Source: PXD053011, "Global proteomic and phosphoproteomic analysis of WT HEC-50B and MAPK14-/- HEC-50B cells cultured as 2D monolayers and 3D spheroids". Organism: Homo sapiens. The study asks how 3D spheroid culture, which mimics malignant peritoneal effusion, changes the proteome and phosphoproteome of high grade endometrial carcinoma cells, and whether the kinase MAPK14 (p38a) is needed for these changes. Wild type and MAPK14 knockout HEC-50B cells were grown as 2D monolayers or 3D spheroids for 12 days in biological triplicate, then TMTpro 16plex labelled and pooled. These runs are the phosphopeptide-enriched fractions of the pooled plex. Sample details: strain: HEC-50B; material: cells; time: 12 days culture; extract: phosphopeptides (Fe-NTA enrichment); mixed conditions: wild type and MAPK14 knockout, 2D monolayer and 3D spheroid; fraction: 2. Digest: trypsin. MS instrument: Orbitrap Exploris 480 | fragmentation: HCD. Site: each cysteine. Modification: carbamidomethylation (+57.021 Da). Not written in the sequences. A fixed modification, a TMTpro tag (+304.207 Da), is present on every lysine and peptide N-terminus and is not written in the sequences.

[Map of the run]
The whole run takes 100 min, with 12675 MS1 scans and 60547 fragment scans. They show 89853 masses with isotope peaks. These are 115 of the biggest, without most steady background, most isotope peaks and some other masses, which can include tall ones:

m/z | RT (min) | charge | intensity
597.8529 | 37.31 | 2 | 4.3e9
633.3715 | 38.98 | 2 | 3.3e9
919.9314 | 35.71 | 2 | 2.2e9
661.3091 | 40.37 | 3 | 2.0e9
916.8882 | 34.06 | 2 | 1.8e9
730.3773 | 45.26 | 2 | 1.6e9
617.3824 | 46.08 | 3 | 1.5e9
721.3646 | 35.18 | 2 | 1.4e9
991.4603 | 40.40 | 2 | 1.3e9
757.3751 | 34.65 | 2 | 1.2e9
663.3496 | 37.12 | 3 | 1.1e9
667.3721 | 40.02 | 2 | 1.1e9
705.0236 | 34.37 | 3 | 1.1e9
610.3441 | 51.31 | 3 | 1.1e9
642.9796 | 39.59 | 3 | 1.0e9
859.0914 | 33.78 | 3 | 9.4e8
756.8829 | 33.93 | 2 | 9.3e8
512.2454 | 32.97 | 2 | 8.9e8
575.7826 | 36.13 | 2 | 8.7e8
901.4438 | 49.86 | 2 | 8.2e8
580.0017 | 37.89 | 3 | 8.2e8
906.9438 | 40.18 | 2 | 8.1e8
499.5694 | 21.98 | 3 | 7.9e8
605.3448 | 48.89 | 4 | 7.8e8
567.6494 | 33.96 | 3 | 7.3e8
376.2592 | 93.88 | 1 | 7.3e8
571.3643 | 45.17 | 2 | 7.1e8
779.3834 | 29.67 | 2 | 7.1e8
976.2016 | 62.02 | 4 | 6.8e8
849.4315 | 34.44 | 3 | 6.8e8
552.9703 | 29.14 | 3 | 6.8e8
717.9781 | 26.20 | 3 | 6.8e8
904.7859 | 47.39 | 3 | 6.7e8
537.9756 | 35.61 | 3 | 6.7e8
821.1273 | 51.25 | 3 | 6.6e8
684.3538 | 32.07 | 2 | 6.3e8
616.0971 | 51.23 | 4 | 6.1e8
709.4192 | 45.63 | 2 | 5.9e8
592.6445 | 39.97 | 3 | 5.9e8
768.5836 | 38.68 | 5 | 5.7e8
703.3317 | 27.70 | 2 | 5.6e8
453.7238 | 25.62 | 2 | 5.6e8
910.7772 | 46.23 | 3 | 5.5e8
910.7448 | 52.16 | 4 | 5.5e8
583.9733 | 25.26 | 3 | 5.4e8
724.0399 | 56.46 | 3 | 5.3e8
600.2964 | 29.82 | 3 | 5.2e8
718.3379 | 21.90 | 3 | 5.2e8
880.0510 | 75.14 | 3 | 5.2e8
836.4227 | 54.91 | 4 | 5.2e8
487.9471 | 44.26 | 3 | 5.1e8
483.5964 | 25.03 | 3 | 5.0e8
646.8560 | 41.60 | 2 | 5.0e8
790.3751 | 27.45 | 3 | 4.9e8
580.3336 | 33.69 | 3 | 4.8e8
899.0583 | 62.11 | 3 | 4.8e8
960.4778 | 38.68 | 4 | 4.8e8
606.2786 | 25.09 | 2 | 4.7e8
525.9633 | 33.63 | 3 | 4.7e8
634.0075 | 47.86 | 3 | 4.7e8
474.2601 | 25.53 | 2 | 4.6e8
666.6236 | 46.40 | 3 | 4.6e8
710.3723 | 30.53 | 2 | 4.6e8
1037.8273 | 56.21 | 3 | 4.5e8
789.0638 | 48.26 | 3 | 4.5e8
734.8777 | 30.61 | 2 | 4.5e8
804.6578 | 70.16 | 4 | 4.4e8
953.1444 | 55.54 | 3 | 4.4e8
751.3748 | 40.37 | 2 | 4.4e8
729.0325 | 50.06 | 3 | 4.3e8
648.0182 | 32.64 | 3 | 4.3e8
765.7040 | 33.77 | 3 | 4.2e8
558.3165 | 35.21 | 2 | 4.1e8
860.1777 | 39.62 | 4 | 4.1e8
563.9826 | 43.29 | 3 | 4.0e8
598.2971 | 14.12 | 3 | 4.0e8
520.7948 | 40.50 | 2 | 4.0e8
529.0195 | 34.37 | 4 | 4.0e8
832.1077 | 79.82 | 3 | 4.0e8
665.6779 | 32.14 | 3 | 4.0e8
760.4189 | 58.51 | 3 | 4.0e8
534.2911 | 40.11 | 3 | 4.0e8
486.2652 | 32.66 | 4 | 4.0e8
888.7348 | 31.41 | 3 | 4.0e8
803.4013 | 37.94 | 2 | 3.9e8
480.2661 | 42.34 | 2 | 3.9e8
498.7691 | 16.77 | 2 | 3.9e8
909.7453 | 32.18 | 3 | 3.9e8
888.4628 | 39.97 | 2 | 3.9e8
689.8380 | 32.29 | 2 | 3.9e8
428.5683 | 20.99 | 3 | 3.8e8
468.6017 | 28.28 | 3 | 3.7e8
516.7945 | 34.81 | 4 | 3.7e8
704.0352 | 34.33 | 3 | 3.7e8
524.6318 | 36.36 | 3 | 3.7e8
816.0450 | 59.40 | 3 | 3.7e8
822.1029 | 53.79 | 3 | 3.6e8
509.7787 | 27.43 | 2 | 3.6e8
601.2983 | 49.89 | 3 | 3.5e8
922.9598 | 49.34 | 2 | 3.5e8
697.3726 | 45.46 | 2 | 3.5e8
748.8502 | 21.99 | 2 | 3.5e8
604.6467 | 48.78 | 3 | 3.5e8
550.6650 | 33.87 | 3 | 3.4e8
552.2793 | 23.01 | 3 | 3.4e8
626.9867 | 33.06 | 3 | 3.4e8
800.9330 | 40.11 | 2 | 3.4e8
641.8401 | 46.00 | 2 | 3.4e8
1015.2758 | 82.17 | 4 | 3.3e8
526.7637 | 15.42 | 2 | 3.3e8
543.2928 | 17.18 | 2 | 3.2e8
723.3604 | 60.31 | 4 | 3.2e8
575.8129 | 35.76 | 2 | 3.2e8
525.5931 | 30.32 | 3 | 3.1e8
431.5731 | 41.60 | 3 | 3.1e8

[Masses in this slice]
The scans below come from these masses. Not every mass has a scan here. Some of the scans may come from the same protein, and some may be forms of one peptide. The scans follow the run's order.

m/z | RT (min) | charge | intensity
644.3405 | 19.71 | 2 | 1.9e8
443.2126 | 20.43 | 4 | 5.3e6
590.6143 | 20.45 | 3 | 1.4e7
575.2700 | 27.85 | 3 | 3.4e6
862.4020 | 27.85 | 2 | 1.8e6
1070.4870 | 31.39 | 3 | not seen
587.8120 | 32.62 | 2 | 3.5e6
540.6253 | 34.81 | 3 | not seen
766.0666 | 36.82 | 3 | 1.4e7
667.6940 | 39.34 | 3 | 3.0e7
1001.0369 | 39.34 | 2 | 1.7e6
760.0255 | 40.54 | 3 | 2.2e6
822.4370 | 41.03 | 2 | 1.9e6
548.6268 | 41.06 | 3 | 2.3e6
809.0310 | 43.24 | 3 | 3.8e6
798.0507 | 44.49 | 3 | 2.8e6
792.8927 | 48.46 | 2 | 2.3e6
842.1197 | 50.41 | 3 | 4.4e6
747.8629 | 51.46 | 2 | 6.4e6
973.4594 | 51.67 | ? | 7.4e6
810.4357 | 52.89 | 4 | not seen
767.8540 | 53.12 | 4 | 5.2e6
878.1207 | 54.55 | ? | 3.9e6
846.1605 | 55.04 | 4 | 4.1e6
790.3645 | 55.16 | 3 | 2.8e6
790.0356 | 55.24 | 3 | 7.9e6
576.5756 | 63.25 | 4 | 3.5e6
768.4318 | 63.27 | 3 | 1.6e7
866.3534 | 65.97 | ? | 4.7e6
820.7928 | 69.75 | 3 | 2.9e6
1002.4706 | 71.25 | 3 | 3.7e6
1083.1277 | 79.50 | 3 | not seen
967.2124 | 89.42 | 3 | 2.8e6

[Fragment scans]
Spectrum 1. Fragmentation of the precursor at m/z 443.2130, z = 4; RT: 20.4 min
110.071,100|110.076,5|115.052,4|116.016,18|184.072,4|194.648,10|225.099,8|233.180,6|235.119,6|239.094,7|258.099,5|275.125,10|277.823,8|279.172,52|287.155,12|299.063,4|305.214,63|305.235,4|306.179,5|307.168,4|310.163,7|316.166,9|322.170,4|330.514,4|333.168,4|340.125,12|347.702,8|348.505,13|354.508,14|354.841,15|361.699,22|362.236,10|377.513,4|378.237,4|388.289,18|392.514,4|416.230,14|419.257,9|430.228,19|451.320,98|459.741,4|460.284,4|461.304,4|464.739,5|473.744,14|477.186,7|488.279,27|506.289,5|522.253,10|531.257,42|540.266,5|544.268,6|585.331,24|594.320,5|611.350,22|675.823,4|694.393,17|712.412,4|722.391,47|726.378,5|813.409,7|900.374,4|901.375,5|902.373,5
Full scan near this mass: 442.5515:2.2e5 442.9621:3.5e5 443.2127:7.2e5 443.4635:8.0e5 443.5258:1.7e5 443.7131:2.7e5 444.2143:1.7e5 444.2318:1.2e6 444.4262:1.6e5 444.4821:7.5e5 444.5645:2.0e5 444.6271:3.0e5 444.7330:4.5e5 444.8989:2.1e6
Match: GGS[Phospho]PHHSDCK (0.99)
From: Zinc finger protein 703 (ZNF703, Q9H7S9)
Ions assigned: imm. H at 110.07, int. HS at 225.10, int. PH at 235.12, int. HH at 275.13, cleaved tag at 305.21, y2^2 at 306.18, int. HSD at 340.13, b5-H3PO4^2 at 361.70, b1 at 362.24, b2 at 419.26, b6-H3PO4^2 at 430.23, y1 at 451.32, b7-H3PO4^2 at 473.74, int. HHSD at 477.19, b3-H3PO4 at 488.28, b8-H3PO4^2 at 531.26, y6^2 at 544.27, b4-H3PO4 at 585.33, y2-NH3 at 594.32, y2 at 611.35, b5-H3PO4 at 722.39, y3 at 726.38, y4 at 813.41

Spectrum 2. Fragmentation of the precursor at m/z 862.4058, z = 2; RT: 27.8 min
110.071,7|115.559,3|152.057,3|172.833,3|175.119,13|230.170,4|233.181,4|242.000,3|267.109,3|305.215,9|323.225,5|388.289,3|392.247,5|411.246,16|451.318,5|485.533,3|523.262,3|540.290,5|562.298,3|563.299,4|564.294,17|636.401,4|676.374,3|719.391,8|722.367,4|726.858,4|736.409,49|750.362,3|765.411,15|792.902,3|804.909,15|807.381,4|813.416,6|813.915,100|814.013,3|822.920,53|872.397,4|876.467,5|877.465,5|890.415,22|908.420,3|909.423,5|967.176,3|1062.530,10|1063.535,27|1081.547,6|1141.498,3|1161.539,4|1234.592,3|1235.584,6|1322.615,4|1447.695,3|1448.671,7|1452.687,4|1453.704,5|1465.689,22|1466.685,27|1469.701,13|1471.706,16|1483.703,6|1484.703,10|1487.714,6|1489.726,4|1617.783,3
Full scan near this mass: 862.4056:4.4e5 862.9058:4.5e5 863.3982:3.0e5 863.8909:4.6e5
Match: SGDGEGT[Phospho]PVEHVR (0.99)
From: Cytoplasmic FMR1-interacting protein 1 (CYFIP1, Q7L576)
Ions assigned: imm. H at 110.07, y1 at 175.12, cleaved tag at 305.22, b1 at 392.25, y3 at 411.25, y4-NH3 at 523.26, y4 at 540.29, int. PVEHV at 562.30, b3 at 564.29, y6-NH3 at 719.39, a5 at 722.37, y6 at 736.41, b5 at 750.36, b6 at 807.38, prec-H3PO4^2 at 813.42, y8-H3PO4 at 876.47, y8-H3PO4 isotope at 877.47, b7-H3PO4 at 890.42, y10-H3PO4 at 1062.53, y12-H3PO4 at 1234.59

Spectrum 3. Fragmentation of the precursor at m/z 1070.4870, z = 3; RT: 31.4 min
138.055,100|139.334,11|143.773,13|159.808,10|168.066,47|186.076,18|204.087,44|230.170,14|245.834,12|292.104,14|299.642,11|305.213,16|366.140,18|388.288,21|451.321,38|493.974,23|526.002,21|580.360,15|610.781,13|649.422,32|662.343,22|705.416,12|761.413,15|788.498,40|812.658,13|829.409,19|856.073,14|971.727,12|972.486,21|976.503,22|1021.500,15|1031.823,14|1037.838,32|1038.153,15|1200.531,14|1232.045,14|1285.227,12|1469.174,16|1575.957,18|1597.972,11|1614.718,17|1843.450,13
Match: none found

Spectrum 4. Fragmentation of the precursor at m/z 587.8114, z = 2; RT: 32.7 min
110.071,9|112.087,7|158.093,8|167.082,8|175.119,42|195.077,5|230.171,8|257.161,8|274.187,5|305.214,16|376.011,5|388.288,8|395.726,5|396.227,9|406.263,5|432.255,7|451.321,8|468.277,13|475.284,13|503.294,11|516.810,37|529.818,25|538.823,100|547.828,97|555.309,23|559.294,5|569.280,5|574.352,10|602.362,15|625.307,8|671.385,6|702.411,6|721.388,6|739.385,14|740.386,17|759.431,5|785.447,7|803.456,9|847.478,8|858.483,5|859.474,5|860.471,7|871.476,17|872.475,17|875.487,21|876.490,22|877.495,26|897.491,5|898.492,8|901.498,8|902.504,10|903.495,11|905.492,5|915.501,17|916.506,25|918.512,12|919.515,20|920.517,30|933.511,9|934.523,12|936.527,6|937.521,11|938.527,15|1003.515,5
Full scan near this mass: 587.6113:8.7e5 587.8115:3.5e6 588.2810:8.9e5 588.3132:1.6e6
Match: TS[Phospho]VAGTVR (0.99)
From: NAD-dependent protein deacetylase sirtuin-1 (SIRT1, Q96EB6)
Ions assigned: imm. R-NH3 at 112.09, y1-NH3 at 158.09, y1 at 175.12, y2-NH3 at 257.16, y2 at 274.19, cleaved tag at 305.21, b1 at 406.26, y4 at 432.26, b2-H3PO4 at 475.28, y5 at 503.29, prec-H3PO4^2 at 538.82, b3-H3PO4 at 574.35, y6 at 602.36, y7-H3PO4 at 671.39, b5-H3PO4 at 702.41, b6-H3PO4 at 803.46

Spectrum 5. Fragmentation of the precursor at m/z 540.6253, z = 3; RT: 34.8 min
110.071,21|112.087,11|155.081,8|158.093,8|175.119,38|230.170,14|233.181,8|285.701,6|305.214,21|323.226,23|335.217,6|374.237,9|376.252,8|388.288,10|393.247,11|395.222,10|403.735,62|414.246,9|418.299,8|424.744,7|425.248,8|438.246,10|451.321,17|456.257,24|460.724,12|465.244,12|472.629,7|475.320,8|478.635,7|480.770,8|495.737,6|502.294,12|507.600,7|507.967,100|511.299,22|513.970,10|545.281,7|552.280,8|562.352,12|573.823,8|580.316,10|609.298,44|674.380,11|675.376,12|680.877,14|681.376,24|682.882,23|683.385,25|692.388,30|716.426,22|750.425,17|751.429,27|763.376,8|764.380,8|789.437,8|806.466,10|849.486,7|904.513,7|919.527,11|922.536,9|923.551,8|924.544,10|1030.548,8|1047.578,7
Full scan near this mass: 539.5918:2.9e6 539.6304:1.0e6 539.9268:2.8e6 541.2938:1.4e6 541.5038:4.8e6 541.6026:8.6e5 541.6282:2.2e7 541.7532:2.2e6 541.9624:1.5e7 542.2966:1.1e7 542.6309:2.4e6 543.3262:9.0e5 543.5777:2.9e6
Match: AVSAT[Phospho]PPRPPSR (0.99)
From: Dual E2 ubiquitin-conjugating enzyme/E3 ubiquitin-protein ligase BIRC6 (BIRC6, Q9NR09)
Ions assigned: imm. R-NH3 at 112.09, y1-NH3 at 158.09, y1 at 175.12, cleaved tag at 305.21, b1 at 376.25, y7-NH3^2 at 395.22, y7^2 at 403.74, y4-H2O at 438.25, y4 at 456.26, b2 at 475.32, y9-H3PO4^2 at 480.77, prec-H3PO4^3 at 507.97, b3 at 562.35, y11-H3PO4^2 at 573.82, y6-NH3 at 692.39, b5-H3PO4 at 716.43, y7-NH3 at 789.44, y7 at 806.47, y10-H3PO4 at 1047.58

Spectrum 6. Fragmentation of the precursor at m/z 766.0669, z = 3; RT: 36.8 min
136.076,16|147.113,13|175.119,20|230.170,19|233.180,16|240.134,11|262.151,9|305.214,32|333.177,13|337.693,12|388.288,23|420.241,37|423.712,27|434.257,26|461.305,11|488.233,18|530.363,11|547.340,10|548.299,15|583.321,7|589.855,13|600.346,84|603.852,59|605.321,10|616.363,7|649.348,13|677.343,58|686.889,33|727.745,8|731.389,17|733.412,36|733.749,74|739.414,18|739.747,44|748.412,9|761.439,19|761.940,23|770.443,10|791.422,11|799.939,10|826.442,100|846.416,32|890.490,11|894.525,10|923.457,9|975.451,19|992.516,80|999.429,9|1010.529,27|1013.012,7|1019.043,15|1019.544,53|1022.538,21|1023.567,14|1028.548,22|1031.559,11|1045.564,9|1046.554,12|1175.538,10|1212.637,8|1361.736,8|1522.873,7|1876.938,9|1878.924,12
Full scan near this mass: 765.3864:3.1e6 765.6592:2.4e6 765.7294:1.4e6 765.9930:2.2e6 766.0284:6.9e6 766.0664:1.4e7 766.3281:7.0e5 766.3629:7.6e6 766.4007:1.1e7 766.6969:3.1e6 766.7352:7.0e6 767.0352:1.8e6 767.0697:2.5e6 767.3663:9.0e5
Match: DQEPKPS[Phospho]PEPAAVSR (0.99)
From: Zinc finger protein 703 (ZNF703, Q9H7S9)
Ions assigned: y1 at 175.12, int. PAA at 240.13, y2 at 262.15, cleaved tag at 305.21, b1 at 420.24, int. PK at 530.36, b2 at 548.30, y6-NH3 at 583.32, y6 at 600.35, b5^2 at 603.85, a3 at 649.35, b3 at 677.34, b7-H3PO4^2 at 686.89, prec-H3PO4^3 at 733.41, prec-H3PO4^3 isotope at 733.75, y12-H3PO4^2 at 761.44, y12-H3PO4^2 isotope at 761.94, b9-H3PO4^2 at 799.94, y8 at 826.44, y10-H3PO4 at 992.52, y14 at 1876.94

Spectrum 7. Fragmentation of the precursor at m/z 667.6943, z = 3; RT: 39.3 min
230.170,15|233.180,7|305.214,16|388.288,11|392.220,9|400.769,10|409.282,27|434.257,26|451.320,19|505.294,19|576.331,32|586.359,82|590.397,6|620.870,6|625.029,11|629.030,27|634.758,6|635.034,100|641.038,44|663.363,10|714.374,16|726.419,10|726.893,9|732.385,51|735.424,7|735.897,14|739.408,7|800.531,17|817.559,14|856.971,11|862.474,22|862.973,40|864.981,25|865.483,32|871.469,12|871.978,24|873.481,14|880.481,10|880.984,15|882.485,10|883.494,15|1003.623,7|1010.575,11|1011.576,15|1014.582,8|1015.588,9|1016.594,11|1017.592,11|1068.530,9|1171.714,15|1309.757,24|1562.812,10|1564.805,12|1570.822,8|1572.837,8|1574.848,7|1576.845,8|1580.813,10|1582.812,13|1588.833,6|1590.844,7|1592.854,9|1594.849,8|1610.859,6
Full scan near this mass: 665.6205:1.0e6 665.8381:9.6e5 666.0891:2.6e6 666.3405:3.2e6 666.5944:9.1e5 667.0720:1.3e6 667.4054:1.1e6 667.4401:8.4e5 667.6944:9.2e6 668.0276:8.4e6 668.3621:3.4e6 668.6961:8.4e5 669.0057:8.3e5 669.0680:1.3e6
Match: EAASS[Phospho]PAGEPLRK (0.99)
From: NAD-dependent protein deacetylase sirtuin-1 (SIRT1, Q96EB6)
Ions assigned: cleaved tag at 305.21, y4-NH3^2 at 400.77, y4^2 at 409.28, b1 at 434.26, y1 at 451.32, b2 at 505.29, b3 at 576.33, y8^2 at 586.36, y2-NH3 at 590.40, y9-H3PO4^2 at 620.87, prec-H3PO4^3 at 635.03, b4 at 663.36, b12-H3PO4^2 at 726.89, b5-H3PO4 at 732.39, y12-H3PO4^2 at 735.42, y4-NH3 at 800.53, y4 at 817.56, y6 at 1003.62, y8 at 1171.71

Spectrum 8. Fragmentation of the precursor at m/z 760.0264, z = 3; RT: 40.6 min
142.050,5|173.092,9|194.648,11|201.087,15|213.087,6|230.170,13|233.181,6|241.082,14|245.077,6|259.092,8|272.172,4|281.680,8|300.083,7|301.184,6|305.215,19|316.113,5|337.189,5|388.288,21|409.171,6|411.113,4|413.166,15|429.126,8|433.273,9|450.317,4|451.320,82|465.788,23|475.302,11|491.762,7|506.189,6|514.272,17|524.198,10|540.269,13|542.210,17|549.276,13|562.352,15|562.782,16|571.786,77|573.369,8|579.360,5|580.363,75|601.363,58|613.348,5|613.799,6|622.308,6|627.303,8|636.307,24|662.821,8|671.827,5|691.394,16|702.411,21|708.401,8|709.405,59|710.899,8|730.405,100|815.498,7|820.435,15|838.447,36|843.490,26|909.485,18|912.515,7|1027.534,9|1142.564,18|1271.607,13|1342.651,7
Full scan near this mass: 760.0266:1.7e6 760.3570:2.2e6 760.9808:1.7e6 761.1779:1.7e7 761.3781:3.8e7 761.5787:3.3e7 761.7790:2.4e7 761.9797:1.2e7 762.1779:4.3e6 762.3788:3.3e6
Match: QPWAEPEEMS[Phospho]EEK (0.80); QPAWEPEEMS[Phospho]EEK (0.15)
These differ by one swap of neighbours.
From: Vesicular glutamate transporter 1 (SLC17A7, Q9P2U7), if the peptide is right
Ions assigned, taking the likeliest candidate: y2-H2O^2 at 281.68, cleaved tag at 305.22, b1 at 433.27, y1 at 451.32, y2-H2O at 562.35, y2 at 580.36, y3-H2O at 691.39, y3 at 709.41

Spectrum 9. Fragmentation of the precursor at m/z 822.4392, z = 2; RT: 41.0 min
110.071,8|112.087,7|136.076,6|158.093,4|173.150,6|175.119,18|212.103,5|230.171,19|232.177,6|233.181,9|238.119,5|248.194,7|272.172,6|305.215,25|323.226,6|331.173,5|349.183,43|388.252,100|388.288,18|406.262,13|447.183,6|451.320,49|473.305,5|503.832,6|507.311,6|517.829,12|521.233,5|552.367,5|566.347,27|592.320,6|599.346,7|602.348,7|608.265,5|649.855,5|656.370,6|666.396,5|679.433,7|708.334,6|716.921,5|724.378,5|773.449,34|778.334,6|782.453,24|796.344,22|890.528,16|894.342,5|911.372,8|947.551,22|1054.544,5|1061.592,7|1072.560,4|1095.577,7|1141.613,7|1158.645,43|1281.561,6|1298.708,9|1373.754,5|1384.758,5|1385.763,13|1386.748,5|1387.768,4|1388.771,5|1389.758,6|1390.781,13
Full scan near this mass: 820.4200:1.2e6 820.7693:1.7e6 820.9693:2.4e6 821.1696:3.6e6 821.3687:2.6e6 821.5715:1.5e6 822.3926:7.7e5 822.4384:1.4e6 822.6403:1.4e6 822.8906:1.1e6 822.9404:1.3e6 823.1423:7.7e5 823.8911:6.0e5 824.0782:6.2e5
Match: T[Phospho]PNGPNIDK (0.99)
From: Heat shock protein 105 kDa (HSPH1, Q92598)
Ions assigned: cleaved tag at 305.22, y1 at 451.32, y2 at 566.35, b3-H3PO4 at 599.35, b4-H3PO4 at 656.37, y3 at 679.43, prec-H3PO4^2 at 773.45, y5 at 890.53, y6 at 947.55, y7 at 1061.59, b8-H3PO4 at 1095.58, y8-NH3 at 1141.61, y8 at 1158.65

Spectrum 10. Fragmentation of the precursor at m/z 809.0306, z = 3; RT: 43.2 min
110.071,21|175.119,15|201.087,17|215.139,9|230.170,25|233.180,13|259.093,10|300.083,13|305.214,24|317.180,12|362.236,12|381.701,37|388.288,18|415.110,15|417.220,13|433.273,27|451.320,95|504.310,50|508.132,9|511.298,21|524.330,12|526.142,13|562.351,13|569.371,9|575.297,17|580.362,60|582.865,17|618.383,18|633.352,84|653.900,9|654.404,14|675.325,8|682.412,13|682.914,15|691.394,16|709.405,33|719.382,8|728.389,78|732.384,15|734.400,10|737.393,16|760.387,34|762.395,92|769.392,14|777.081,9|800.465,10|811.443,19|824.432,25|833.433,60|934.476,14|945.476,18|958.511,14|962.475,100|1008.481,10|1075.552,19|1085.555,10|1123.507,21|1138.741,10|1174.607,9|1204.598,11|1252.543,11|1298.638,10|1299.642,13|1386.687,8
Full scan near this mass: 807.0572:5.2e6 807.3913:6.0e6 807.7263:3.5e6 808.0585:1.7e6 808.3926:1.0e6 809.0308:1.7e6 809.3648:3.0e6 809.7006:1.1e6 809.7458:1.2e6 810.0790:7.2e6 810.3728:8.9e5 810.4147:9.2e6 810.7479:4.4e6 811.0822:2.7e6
Match: GAAEEAELEDS[Phospho]DDEEK (0.99)
From: Tuftelin-interacting protein 11 (TFIP11, Q9UBB9)
Ions assigned: int. AE at 201.09, int. EE at 259.09, cleaved tag at 305.21, b1 at 362.24, b2 at 433.27, y1 at 451.32, b3 at 504.31, y2-H2O at 562.35, y2 at 580.36, b4 at 633.35, y3-H2O at 691.39, y3 at 709.41, a5 at 734.40, b5 at 762.40, y4 at 824.43, b6 at 833.43, a7 at 934.48, b7 at 962.48, y6-H3PO4 at 1008.48, b8 at 1075.55, y7-H3PO4 at 1123.51, b9 at 1204.60, y8-H3PO4 at 1252.54

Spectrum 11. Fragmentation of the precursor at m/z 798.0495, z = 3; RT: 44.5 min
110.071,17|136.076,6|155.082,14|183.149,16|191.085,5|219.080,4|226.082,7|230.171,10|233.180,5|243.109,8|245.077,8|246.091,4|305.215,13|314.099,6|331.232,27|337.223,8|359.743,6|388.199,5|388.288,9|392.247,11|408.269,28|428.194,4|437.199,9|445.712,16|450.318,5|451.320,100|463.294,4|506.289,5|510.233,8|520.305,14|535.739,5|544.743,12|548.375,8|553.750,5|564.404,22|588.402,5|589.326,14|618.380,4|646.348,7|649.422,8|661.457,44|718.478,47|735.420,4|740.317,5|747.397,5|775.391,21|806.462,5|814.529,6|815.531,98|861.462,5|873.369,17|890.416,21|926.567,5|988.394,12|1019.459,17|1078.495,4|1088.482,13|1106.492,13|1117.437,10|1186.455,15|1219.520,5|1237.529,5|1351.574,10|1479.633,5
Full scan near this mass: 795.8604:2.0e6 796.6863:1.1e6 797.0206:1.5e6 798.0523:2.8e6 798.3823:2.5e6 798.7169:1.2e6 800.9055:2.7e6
Match: SQS[Phospho]GEDESMNQPGPIK (0.99)
From: Peroxisomal ATPase PEX1 (PEX1, O43933)
Ions assigned: int. PG at 155.08, int. SM-CO at 191.09, int. SM at 219.08, int. NQ at 243.11, int. ED at 245.08, int. MN at 246.09, cleaved tag at 305.22, y3^2 at 331.23, y4^2 at 359.74, b1 at 392.25, y5^2 at 408.27, y1 at 451.32, b2 at 520.31, y2 at 564.40, b3-H3PO4 at 589.33, b4-H3PO4 at 646.35, y3 at 661.46, y4 at 718.48, b5-H3PO4 at 775.39, y5 at 815.53, b5 at 873.37, b6-H3PO4 at 890.42, y6-NH3 at 926.57, b6 at 988.39, b7-H3PO4 at 1019.46, b8-H3PO4 at 1106.49, b7 at 1117.44, b8-H2O at 1186.46, b9-H3PO4 at 1237.53, b10-H3PO4 at 1351.57, b11-H3PO4 at 1479.63

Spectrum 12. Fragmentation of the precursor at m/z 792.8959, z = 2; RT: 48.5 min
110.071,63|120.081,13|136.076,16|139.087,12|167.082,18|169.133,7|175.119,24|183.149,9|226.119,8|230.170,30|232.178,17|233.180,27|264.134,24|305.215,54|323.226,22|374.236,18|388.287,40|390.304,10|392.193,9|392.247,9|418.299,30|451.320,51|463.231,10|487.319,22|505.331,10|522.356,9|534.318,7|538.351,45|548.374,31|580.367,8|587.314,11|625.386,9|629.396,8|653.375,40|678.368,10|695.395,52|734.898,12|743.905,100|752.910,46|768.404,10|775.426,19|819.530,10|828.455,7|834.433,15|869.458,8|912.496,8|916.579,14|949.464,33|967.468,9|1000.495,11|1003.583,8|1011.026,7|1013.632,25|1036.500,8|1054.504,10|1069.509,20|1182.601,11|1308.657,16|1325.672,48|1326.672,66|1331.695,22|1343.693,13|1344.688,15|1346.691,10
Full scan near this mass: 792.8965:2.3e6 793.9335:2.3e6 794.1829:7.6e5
Match: LS[Phospho]MTDDSK (0.95)
From: Dual E2 ubiquitin-conjugating enzyme/E3 ubiquitin-protein ligase BIRC6 (BIRC6, Q9NR09)
Ions assigned: cleaved tag at 305.22, a1 at 390.30, b1 at 418.30, y1 at 451.32, b2-H3PO4 at 487.32, y2 at 538.35, y3 at 653.38, prec-H3PO4^2 at 743.91, y4 at 768.40, b5-H3PO4 at 834.43, y5 at 869.46, b6-H3PO4 at 949.46, y6 at 1000.50, b7-H3PO4 at 1036.50, y7-H3PO4 at 1069.51

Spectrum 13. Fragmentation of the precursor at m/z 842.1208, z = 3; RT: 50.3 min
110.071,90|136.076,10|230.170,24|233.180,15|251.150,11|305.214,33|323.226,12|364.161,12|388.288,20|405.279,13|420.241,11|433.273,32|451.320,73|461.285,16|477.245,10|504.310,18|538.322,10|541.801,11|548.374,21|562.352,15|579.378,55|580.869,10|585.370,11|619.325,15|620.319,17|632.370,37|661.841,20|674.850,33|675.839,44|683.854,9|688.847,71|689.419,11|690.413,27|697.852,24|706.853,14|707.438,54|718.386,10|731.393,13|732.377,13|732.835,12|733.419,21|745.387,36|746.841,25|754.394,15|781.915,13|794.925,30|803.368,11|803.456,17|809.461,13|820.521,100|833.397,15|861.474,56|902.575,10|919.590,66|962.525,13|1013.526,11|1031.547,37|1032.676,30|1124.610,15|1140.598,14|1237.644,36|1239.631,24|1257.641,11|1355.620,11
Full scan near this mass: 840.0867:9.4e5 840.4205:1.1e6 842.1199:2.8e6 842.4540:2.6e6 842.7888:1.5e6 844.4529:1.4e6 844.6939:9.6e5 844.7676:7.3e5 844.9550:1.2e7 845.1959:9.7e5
Match: QAQTQTS[Phospho]PEHLVLQQK (0.99)
From: Cip1-interacting zinc finger protein (CIZ1, Q9ULV3)
Ions assigned: imm. H at 110.07, int. HL at 251.15, cleaved tag at 305.21, int. PEH at 364.16, a1 at 405.28, b1 at 433.27, y1 at 451.32, int. PEHL at 477.25, b2 at 504.31, y2-NH3 at 562.35, y2 at 579.38, y7^2 at 585.37, b3 at 632.37, y9-H2O^2 at 689.42, y3-NH3 at 690.41, b10-H3PO4^2 at 697.85, y3 at 707.44, b4 at 733.42, b10^2 at 746.84, b11-H3PO4^2 at 754.39, y10^2 at 781.92, prec-H3PO4^3 at 809.46, y4 at 820.52, b5 at 861.47, y5 at 919.59, b6 at 962.53, b7-H3PO4 at 1031.55, y6 at 1032.68, b9-H3PO4 at 1257.64, b9 at 1355.62

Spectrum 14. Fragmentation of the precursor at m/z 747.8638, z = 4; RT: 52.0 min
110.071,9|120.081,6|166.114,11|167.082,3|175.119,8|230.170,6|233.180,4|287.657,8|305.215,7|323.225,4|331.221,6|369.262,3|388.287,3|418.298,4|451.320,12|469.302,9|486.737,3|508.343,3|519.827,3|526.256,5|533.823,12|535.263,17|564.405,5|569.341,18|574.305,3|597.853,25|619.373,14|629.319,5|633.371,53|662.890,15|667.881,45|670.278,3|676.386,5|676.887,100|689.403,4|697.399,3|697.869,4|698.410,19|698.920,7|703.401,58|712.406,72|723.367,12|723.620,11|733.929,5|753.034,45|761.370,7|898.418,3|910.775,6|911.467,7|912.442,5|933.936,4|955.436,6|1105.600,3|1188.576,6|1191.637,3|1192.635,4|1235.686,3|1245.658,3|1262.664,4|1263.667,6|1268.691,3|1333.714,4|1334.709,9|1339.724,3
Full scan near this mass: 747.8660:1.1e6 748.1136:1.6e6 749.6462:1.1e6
Match: LTDPHRAPSDTGSLS[Phospho]PPWDQDRR (0.55); LTDPHRAPSDTGS[Phospho]LSPPWDQDRR (0.20); LTDPHRAPSDT[Phospho]GSLSPPWDQDRR (0.10)
Localization is not certain.
From: Melanoma inhibitory activity protein 2 (MIA2, Q96PC5)
Ions assigned, taking the likeliest candidate: imm. H at 110.07, y2^2 at 166.11, y1 at 175.12, y4^2 at 287.66, cleaved tag at 305.22, y2 at 331.22, b1 at 418.30, y7^2 at 486.74, y8-H2O^2 at 526.26, y8^2 at 535.26, y4 at 574.31, b10^2 at 697.87, prec-H3PO4^4 at 723.37, prec-H3PO4^4 isotope at 723.62, y16-H3PO4^2 at 898.42, b15-H3PO4^2 at 911.47, y17-H3PO4^2 at 933.94, y7-NH3 at 955.44

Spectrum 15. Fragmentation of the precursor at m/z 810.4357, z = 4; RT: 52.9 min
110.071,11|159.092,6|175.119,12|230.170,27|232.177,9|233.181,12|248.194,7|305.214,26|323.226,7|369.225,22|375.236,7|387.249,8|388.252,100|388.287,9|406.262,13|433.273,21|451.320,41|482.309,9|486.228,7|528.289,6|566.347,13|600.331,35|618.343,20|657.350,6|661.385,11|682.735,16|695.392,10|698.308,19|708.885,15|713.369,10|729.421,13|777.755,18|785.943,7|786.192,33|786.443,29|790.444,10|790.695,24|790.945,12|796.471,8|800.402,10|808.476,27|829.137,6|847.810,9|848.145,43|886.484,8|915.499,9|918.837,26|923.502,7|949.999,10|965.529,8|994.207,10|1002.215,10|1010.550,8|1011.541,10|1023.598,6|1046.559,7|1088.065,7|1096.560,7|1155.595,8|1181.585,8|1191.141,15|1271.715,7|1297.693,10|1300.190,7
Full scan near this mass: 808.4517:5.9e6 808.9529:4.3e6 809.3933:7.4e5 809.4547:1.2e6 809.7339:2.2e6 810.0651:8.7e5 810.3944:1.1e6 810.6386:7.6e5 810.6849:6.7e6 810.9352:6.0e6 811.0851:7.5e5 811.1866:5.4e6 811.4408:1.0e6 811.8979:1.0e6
Match: T[Phospho]PNGPNIDKKEEDLEDK (0.99)
From: Heat shock protein 105 kDa (HSPH1, Q92598)
Ions assigned: cleaved tag at 305.21, y1 at 451.32, b1 at 486.23, y2 at 566.35, y9^3 at 682.74, y3 at 695.39, prec-H3PO4^4 at 785.94, y4 at 808.48, y13^3 at 829.14, y14^3 at 848.15, y5 at 923.50, y9^2 at 1023.60, y7 at 1181.59, y14^2 at 1271.72

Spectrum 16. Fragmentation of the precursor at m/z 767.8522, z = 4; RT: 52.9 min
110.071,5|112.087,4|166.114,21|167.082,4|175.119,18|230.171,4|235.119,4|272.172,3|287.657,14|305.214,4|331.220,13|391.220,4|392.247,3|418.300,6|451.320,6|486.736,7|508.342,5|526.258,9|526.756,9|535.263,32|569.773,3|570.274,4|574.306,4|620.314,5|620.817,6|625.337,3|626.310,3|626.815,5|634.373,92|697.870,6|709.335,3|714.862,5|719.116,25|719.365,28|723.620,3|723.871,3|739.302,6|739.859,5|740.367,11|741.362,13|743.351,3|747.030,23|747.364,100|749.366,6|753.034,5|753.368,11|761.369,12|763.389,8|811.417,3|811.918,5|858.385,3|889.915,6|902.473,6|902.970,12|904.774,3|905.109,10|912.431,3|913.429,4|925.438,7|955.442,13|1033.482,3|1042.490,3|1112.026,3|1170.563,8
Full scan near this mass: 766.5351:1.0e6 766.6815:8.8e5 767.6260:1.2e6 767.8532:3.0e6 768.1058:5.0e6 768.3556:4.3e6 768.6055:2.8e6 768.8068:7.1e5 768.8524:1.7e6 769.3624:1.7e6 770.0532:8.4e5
Match: LTDPHRAPSDTGS[Phospho]LS[Phospho]PPWDQDRR (0.55); LTDPHRAPSDT[Phospho]GSLS[Phospho]PPWDQDRR (0.30); LTDPHRAPS[Phospho]DTGSLS[Phospho]PPWDQDRR (0.05)
Localization is not certain.
From: Melanoma inhibitory activity protein 2 (MIA2, Q96PC5)
Ions assigned, taking the likeliest candidate: imm. H at 110.07, imm. R-NH3 at 112.09, y2^2 at 166.11, y1 at 175.12, y4^2 at 287.66, cleaved tag at 305.21, y2 at 331.22, int. PHR at 391.22, b1 at 418.30, y7^2 at 486.74, y8-H2O^2 at 526.26, y8-H2O^2 isotope at 526.76, y8^2 at 535.26, y9-H3PO4^2 at 569.77, y9-H3PO4^2 isotope at 570.27, y4 at 574.31, y10-H3PO4^2 at 626.31, y10-H3PO4^2 isotope at 626.82, b3 at 634.37, b10^2 at 697.87, int. PPWDQD at 739.30, b13-H3PO4^2 at 811.42, b13-H3PO4^2 isotope at 811.92, y6-NH3 at 858.39, y7-NH3 at 955.44

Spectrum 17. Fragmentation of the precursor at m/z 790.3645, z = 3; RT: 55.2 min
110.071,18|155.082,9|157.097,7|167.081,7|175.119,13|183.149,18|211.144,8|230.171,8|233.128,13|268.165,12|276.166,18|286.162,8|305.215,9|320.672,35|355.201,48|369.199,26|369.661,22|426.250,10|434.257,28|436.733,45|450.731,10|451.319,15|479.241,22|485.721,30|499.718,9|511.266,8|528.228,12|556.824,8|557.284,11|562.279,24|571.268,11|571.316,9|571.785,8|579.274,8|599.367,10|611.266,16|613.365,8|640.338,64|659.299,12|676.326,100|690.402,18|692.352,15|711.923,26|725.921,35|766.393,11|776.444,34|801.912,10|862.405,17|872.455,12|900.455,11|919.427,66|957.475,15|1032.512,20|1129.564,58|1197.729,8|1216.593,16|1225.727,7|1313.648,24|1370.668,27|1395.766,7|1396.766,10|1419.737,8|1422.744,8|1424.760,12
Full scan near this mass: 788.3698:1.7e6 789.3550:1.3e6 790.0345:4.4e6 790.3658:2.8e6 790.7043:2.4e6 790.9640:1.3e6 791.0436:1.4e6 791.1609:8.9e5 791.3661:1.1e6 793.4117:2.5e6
Match: EHS[Phospho]PYGPSPLGWPSSETR picked at isotope +1 (0.90)
From: Melanoma inhibitory activity protein 2 (MIA2, Q96PC5)
Ions assigned: imm. H at 110.07, int. GP at 155.08, y1 at 175.12, int. PL-CO at 183.15, int. PL at 211.14, int. PLG at 268.17, y2 at 276.17, b2^2 at 286.16, cleaved tag at 305.22, b3-H3PO4^2 at 320.67, b4-H3PO4^2 at 369.20, b3^2 at 369.66, b1 at 434.26, b5-H3PO4^2 at 450.73, b6-H3PO4^2 at 479.24, b5^2 at 499.72, b6^2 at 528.23, b2 at 571.32, y5 at 579.27, b8-H2O^2 at 611.27, b3-H3PO4 at 640.34, y6-NH3 at 659.30, y6 at 676.33, y7 at 862.41, b5-H3PO4 at 900.46, y8 at 919.43, b6-H3PO4 at 957.48, y9 at 1032.51, y10 at 1129.56, y11 at 1216.59, y12 at 1313.65, y13 at 1370.67

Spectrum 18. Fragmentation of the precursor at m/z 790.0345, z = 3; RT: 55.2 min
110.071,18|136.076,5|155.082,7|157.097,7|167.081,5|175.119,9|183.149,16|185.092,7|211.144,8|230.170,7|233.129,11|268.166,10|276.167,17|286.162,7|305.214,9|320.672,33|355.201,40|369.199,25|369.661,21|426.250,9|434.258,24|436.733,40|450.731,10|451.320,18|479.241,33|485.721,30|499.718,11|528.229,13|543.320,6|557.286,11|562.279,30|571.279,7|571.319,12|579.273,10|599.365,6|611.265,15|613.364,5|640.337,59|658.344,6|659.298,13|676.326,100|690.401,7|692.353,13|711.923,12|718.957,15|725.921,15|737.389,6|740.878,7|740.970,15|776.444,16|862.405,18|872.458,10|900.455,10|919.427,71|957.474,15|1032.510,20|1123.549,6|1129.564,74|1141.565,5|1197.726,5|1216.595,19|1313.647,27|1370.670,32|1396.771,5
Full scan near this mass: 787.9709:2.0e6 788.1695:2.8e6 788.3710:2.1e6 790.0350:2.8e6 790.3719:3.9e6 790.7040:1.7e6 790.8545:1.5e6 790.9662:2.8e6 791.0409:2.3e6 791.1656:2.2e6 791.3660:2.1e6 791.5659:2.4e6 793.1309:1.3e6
Match: EHS[Phospho]PYGPSPLGWPSSETR (0.99)
From: Melanoma inhibitory activity protein 2 (MIA2, Q96PC5)
Ions assigned: imm. H at 110.07, imm. Y at 136.08, int. GP at 155.08, int. PS-CO at 157.10, int. PS-H2O at 167.08, y1 at 175.12, int. PL-CO at 183.15, int. PS at 185.09, int. PL at 211.14, int. PLG at 268.17, y2 at 276.17, b2^2 at 286.16, cleaved tag at 305.21, b3-H3PO4^2 at 320.67, b4-H3PO4^2 at 369.20, b3^2 at 369.66, b1 at 434.26, b5-H3PO4^2 at 450.73, b6-H3PO4^2 at 479.24, b5^2 at 499.72, b6^2 at 528.23, a2 at 543.32, b8-H3PO4^2 at 571.28, b2 at 571.32, y5 at 579.27, b8-H2O^2 at 611.27, b3-H3PO4 at 640.34, y6-NH3 at 659.30, y6 at 676.33, b4-H3PO4 at 737.39, y7 at 862.41, b5-H3PO4 at 900.46, y8 at 919.43, b6-H3PO4 at 957.47, y9 at 1032.51, y10 at 1129.56, b8-H3PO4 at 1141.57, y11 at 1216.60, y12 at 1313.65, y13 at 1370.67

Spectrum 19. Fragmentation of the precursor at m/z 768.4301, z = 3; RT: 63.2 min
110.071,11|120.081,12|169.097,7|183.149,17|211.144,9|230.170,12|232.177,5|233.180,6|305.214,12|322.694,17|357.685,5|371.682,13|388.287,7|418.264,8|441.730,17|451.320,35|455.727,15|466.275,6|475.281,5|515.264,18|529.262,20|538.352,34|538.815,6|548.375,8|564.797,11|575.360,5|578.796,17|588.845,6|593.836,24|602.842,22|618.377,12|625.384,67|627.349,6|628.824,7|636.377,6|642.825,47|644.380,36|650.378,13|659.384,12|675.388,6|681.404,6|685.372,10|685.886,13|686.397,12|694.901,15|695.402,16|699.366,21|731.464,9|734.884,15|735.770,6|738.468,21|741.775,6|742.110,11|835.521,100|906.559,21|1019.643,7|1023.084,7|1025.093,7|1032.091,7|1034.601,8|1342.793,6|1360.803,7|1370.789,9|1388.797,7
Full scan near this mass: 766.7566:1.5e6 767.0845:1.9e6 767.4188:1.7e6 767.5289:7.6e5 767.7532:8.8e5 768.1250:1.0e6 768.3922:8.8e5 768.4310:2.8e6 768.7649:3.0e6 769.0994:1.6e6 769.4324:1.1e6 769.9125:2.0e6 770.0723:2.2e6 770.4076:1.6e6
Match: GGRS[Phospho]PAFVQLAPLSSK (0.99)
From: Host cell factor 1 (HCFC1, P51610)
Ions assigned: imm. F at 120.08, int. PA at 169.10, int. PL-CO at 183.15, int. PL at 211.14, cleaved tag at 305.21, b4-H3PO4^2 at 322.69, b4^2 at 371.68, y5^2 at 418.26, y1 at 451.32, b6^2 at 455.73, b7^2 at 529.26, y2 at 538.35, b3 at 575.36, b8^2 at 578.80, b9-H3PO4^2 at 593.84, y3 at 625.38, b9^2 at 642.83, b4-H3PO4 at 644.38, b10-H3PO4^2 at 650.38, b10^2 at 699.37, b11^2 at 734.88, prec-H3PO4^3 at 735.77, y4 at 738.47, y5 at 835.52, y6 at 906.56, y7 at 1019.64, b11-H3PO4 at 1370.79

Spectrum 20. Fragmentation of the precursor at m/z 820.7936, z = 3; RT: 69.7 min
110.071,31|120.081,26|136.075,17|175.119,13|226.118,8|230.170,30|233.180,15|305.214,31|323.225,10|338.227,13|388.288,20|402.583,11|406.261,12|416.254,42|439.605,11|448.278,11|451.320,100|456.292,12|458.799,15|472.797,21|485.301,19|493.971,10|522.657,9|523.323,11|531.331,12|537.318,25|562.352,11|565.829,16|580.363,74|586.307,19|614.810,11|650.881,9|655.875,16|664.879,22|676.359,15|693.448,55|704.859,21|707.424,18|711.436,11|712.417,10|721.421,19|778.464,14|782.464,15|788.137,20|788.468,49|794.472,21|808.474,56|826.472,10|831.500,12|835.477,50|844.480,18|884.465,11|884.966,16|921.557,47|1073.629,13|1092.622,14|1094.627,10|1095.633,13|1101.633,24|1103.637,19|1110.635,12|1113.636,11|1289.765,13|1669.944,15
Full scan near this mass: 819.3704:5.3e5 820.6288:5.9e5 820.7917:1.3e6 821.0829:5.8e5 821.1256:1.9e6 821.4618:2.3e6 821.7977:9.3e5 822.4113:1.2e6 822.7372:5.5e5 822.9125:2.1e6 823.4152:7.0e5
Match: TLRSS[Phospho]LEGPTILDIEK (0.85); TLRS[Phospho]SLEGPTILDIEK (0.10)
Localization is not certain.
From: Cytoplasmic FMR1-interacting protein 1 (CYFIP1, Q7L576)
Ions assigned, taking the likeliest candidate: cleaved tag at 305.21, b3^2 at 338.23, b1 at 406.26, b5-H3PO4^2 at 416.25, y1 at 451.32, b6-H3PO4^2 at 472.80, b7-H3PO4^2 at 537.32, y2-H2O at 562.35, b8-H3PO4^2 at 565.83, y2 at 580.36, b7^2 at 586.31, b10-H3PO4^2 at 664.88, y3 at 693.45, b10-H2O^2 at 704.86, b11-H3PO4^2 at 721.42, prec-H3PO4^3 at 788.14, prec-H3PO4^3 isotope at 788.47, y4 at 808.47, b5-H3PO4 at 831.50, b13-H3PO4^2 at 835.48, y13-H3PO4^2 at 844.48, b13^2 at 884.47, b13^2 isotope at 884.97, y5 at 921.56, b7-H3PO4 at 1073.63, y9 at 1289.77, b13-H3PO4 at 1669.94

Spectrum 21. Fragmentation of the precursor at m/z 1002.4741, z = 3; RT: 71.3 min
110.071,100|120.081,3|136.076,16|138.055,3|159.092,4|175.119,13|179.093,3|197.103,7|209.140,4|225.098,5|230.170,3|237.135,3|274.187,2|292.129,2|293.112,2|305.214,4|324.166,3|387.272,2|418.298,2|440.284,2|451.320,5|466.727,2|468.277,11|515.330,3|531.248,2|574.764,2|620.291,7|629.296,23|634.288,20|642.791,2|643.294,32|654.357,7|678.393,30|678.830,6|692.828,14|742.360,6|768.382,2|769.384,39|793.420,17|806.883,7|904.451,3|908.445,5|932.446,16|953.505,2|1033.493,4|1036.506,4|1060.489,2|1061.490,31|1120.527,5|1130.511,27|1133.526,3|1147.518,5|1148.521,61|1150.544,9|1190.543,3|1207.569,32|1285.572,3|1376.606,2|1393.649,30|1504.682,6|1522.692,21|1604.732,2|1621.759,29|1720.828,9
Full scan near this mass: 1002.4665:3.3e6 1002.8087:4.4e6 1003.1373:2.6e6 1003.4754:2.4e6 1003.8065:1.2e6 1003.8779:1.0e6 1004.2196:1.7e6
Match: YWDYESHVVEWGNQDDYQLVR (0.99)
From: Casein kinase II subunit alpha (CSNK2A1, P68400) (or a close relative)
Ions assigned: imm. H at 110.07, imm. Y at 136.08, imm. W at 159.09, y1 at 175.12, int. SH-CO at 197.10, int. HV-CO at 209.14, int. SH at 225.10, int. HV at 237.14, y2 at 274.19, int. YQ at 292.13, int. YE at 293.11, cleaved tag at 305.21, int. SHV at 324.17, y3 at 387.27, a1 at 440.28, b1 at 468.28, y4 at 515.33, b7-H2O^2 at 634.29, b7^2 at 643.29, b2 at 654.36, y5 at 678.39, b8^2 at 692.83, b9^2 at 742.36, b3 at 769.38, y6 at 793.42, b10^2 at 806.88, a4 at 904.45, y7 at 908.45, b4 at 932.45, a5 at 1033.49, y8 at 1036.51, b5 at 1061.49, a6 at 1120.53, b6-H2O at 1130.51, y9-NH3 at 1133.53, b6 at 1148.52, y9 at 1150.54, y10-NH3 at 1190.54, y10 at 1207.57, b7 at 1285.57, y11 at 1393.65, y12-H2O at 1504.68, y12 at 1522.69, y13-NH3 at 1604.73, y13 at 1621.76, y14 at 1720.83

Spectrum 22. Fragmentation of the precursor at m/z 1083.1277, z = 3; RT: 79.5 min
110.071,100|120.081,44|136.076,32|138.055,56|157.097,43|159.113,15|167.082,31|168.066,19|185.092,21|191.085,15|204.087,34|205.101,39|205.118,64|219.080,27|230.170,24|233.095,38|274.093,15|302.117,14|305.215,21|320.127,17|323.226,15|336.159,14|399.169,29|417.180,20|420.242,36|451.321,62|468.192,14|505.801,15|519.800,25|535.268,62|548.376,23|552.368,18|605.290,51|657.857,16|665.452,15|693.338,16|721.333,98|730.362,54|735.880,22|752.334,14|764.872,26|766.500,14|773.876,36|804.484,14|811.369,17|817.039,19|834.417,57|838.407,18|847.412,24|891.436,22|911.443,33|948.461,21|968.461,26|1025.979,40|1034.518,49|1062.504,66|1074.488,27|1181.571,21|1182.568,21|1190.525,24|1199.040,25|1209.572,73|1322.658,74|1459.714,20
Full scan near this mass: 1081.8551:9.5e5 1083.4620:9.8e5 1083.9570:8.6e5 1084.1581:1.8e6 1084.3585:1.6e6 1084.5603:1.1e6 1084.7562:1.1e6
Match: DDGELGGNFLHSFQNDNYS[Phospho]PSMTMSV picked at isotope +1 (0.90); DDGELGGNFLHSFQNDN[Deamidated]YS[Phospho]PSMTMSV (0.05)
Either deamidation, or the instrument picked a heavier isotope.
From: Single-stranded DNA-binding protein 3 (SSBP3, Q9BWW4)
Ions assigned, taking the likeliest candidate: imm. H at 110.07, imm. F at 120.08, imm. Y at 136.08, int. PS-CO at 157.10, int. PS-H2O at 167.08, int. PS at 185.09, int. SM-CO at 191.09, int. MT-CO at 205.10, y2 at 205.12, int. SM at 219.08, int. MT at 233.10, int. SMT-H2O at 302.12, cleaved tag at 305.22, int. SMT at 320.13, y3 at 336.16, int. PSMT at 417.18, b1 at 420.24, b2 at 535.27, a4 at 693.34, b4 at 721.33, b11^2 at 730.36, y7 at 752.33, b12-H2O^2 at 764.87, b12^2 at 773.88, b5 at 834.42, b13-H2O^2 at 838.41, b13^2 at 847.41, b6 at 891.44, b14^2 at 911.44, b7 at 948.46, b15^2 at 968.46, b16^2 at 1025.98, b8 at 1062.50, b17-NH3^2 at 1074.49, a9 at 1181.57, a9 isotope at 1182.57, b19-H3PO4^2 at 1199.04, b9 at 1209.57, b10 at 1322.66, b11 at 1459.71

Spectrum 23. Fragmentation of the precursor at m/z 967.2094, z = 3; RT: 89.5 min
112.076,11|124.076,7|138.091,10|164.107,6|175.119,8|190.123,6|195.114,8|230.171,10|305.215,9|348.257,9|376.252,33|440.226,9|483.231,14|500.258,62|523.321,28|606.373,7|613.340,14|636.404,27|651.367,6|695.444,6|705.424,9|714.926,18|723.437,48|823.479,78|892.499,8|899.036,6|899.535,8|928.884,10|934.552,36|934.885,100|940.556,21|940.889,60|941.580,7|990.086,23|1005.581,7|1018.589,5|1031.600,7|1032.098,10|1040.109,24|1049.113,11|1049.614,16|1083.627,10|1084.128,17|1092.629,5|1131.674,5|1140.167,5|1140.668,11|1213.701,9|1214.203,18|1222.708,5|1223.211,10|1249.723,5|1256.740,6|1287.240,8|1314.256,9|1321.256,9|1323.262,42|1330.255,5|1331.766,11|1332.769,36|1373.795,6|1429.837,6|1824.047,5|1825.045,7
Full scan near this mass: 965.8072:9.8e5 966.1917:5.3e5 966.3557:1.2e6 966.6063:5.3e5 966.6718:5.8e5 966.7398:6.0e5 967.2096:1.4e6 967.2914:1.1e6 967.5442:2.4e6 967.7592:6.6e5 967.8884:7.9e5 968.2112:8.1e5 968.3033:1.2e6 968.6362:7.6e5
Match: AFLSPPTLLEGPLRLS[Phospho]PLLPGGGGR (0.99)
From: Melanoma inhibitory activity protein 2 (MIA2, Q96PC5)
Ions assigned: y1 at 175.12, int. PP at 195.11, cleaved tag at 305.22, a1 at 348.26, b1 at 376.25, y6-NH3 at 483.23, y6 at 500.26, b2 at 523.32, y7 at 613.34, b3 at 636.40, a4 at 695.44, b4-H2O at 705.42, y15-H3PO4^2 at 714.93, b4 at 723.44, y9 at 823.48, y10-H3PO4 at 892.50, b14^2 at 899.04, b6-H2O at 899.54, prec-H3PO4^3 at 934.55, prec-H3PO4^3 isotope at 934.89, b16-H3PO4^2 at 990.09, y11-H3PO4 at 1005.58, b7 at 1018.59, y21-H3PO4^2 at 1040.11, y22-H3PO4^2 at 1083.63, y22-H3PO4^2 isotope at 1084.13, b8 at 1131.67, y23-H3PO4^2 at 1140.17, y23-H3PO4^2 isotope at 1140.67, y24-H3PO4^2 at 1213.70, y24-H3PO4^2 isotope at 1214.20, b24-H3PO4^2 at 1314.26, b10 at 1373.80

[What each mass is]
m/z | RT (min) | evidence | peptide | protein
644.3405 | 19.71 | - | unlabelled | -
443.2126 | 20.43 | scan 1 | GGS[Phospho]PHHSDCK | ZNF703
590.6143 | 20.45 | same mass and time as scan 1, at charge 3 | GGS[Phospho]PHHSDCK | ZNF703
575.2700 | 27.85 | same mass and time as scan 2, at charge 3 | SGDGEGT[Phospho]PVEHVR | CYFIP1
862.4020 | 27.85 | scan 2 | SGDGEGT[Phospho]PVEHVR | CYFIP1
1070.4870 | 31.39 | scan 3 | unlabelled | -
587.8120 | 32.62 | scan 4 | TS[Phospho]VAGTVR | SIRT1
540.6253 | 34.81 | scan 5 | AVSAT[Phospho]PPRPPSR | BIRC6
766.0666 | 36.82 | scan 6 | DQEPKPS[Phospho]PEPAAVSR | ZNF703
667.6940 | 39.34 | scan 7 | EAASS[Phospho]PAGEPLRK | SIRT1
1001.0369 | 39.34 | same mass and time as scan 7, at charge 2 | EAASS[Phospho]PAGEPLRK | SIRT1
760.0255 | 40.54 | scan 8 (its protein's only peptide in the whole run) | QPWAEPEEMS[Phospho]EEK (uncertain) | SLC17A7, if the peptide is right (rests on one peptide)
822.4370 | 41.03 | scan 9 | T[Phospho]PNGPNIDK | HSPH1
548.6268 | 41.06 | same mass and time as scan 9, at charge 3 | T[Phospho]PNGPNIDK | HSPH1
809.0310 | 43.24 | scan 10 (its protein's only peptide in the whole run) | GAAEEAELEDS[Phospho]DDEEK | TFIP11 (rests on one peptide)
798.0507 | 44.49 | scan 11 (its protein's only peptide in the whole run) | SQS[Phospho]GEDESMNQPGPIK | PEX1 (rests on one peptide)
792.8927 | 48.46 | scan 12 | LS[Phospho]MTDDSK | BIRC6
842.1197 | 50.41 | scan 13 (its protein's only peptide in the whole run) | QAQTQTS[Phospho]PEHLVLQQK | CIZ1 (rests on one peptide)
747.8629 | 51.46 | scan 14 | LTDPHRAPSDTGSLS[Phospho]PPWDQDRR (site uncertain) | MIA2
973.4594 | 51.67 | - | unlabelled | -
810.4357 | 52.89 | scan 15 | T[Phospho]PNGPNIDKKEEDLEDK | HSPH1
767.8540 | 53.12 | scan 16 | LTDPHRAPSDTGS[Phospho]LS[Phospho]PPWDQDRR (site uncertain) | MIA2
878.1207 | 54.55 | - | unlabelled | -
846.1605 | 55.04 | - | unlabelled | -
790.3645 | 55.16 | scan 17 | EHS[Phospho]PYGPSPLGWPSSETR picked at isotope +1 | MIA2
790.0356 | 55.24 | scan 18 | EHS[Phospho]PYGPSPLGWPSSETR | MIA2
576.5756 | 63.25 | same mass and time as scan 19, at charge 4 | GGRS[Phospho]PAFVQLAPLSSK | HCFC1
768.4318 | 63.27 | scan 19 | GGRS[Phospho]PAFVQLAPLSSK | HCFC1
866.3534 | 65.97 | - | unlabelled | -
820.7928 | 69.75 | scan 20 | TLRSS[Phospho]LEGPTILDIEK (site uncertain) | CYFIP1
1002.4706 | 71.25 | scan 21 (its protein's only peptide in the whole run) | YWDYESHVVEWGNQDDYQLVR | CSNK2A1 (or a close relative) (rests on one peptide)
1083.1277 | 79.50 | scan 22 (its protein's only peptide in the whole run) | DDGELGGNFLHSFQNDNYS[Phospho]PSMTMSV picked at isotope +1 | SSBP3 (rests on one peptide)
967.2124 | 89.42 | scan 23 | AFLSPPTLLEGPLRLS[Phospho]PLLPGGGGR | MIA2

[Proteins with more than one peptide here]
- Scans 1 and 6: 2 peptides of Zinc finger protein 703 (ZNF703, Q9H7S9). These scans cover residues 223-232 and 246-260 of its 590 residues.
- Scans 2 and 20: 2 peptides of Cytoplasmic FMR1-interacting protein 1 (CYFIP1, Q7L576). These scans cover residues 579-594 and 1228-1240 of its 1253 residues.
- Scans 4 and 7: 2 peptides of NAD-dependent protein deacetylase sirtuin-1 (SIRT1, Q96EB6). These scans cover residues 23-35 and 614-621 of its 747 residues.
- Scans 5 and 12: 2 peptides of Dual E2 ubiquitin-conjugating enzyme/E3 ubiquitin-protein ligase BIRC6 (BIRC6, Q9NR09). These scans cover residues 3577-3584 and 3927-3938 of its 4857 residues.
- Scans 9 and 15: 2 peptides of Heat shock protein 105 kDa (HSPH1, Q92598). These scans cover residues 815-831 of its 858 residues.
- Scans 14, 16, 17, 18 and 23: 3 peptides of Melanoma inhibitory activity protein 2 (MIA2, Q96PC5). These scans cover residues 1123-1165 and 1190-1212 of its 1412 residues.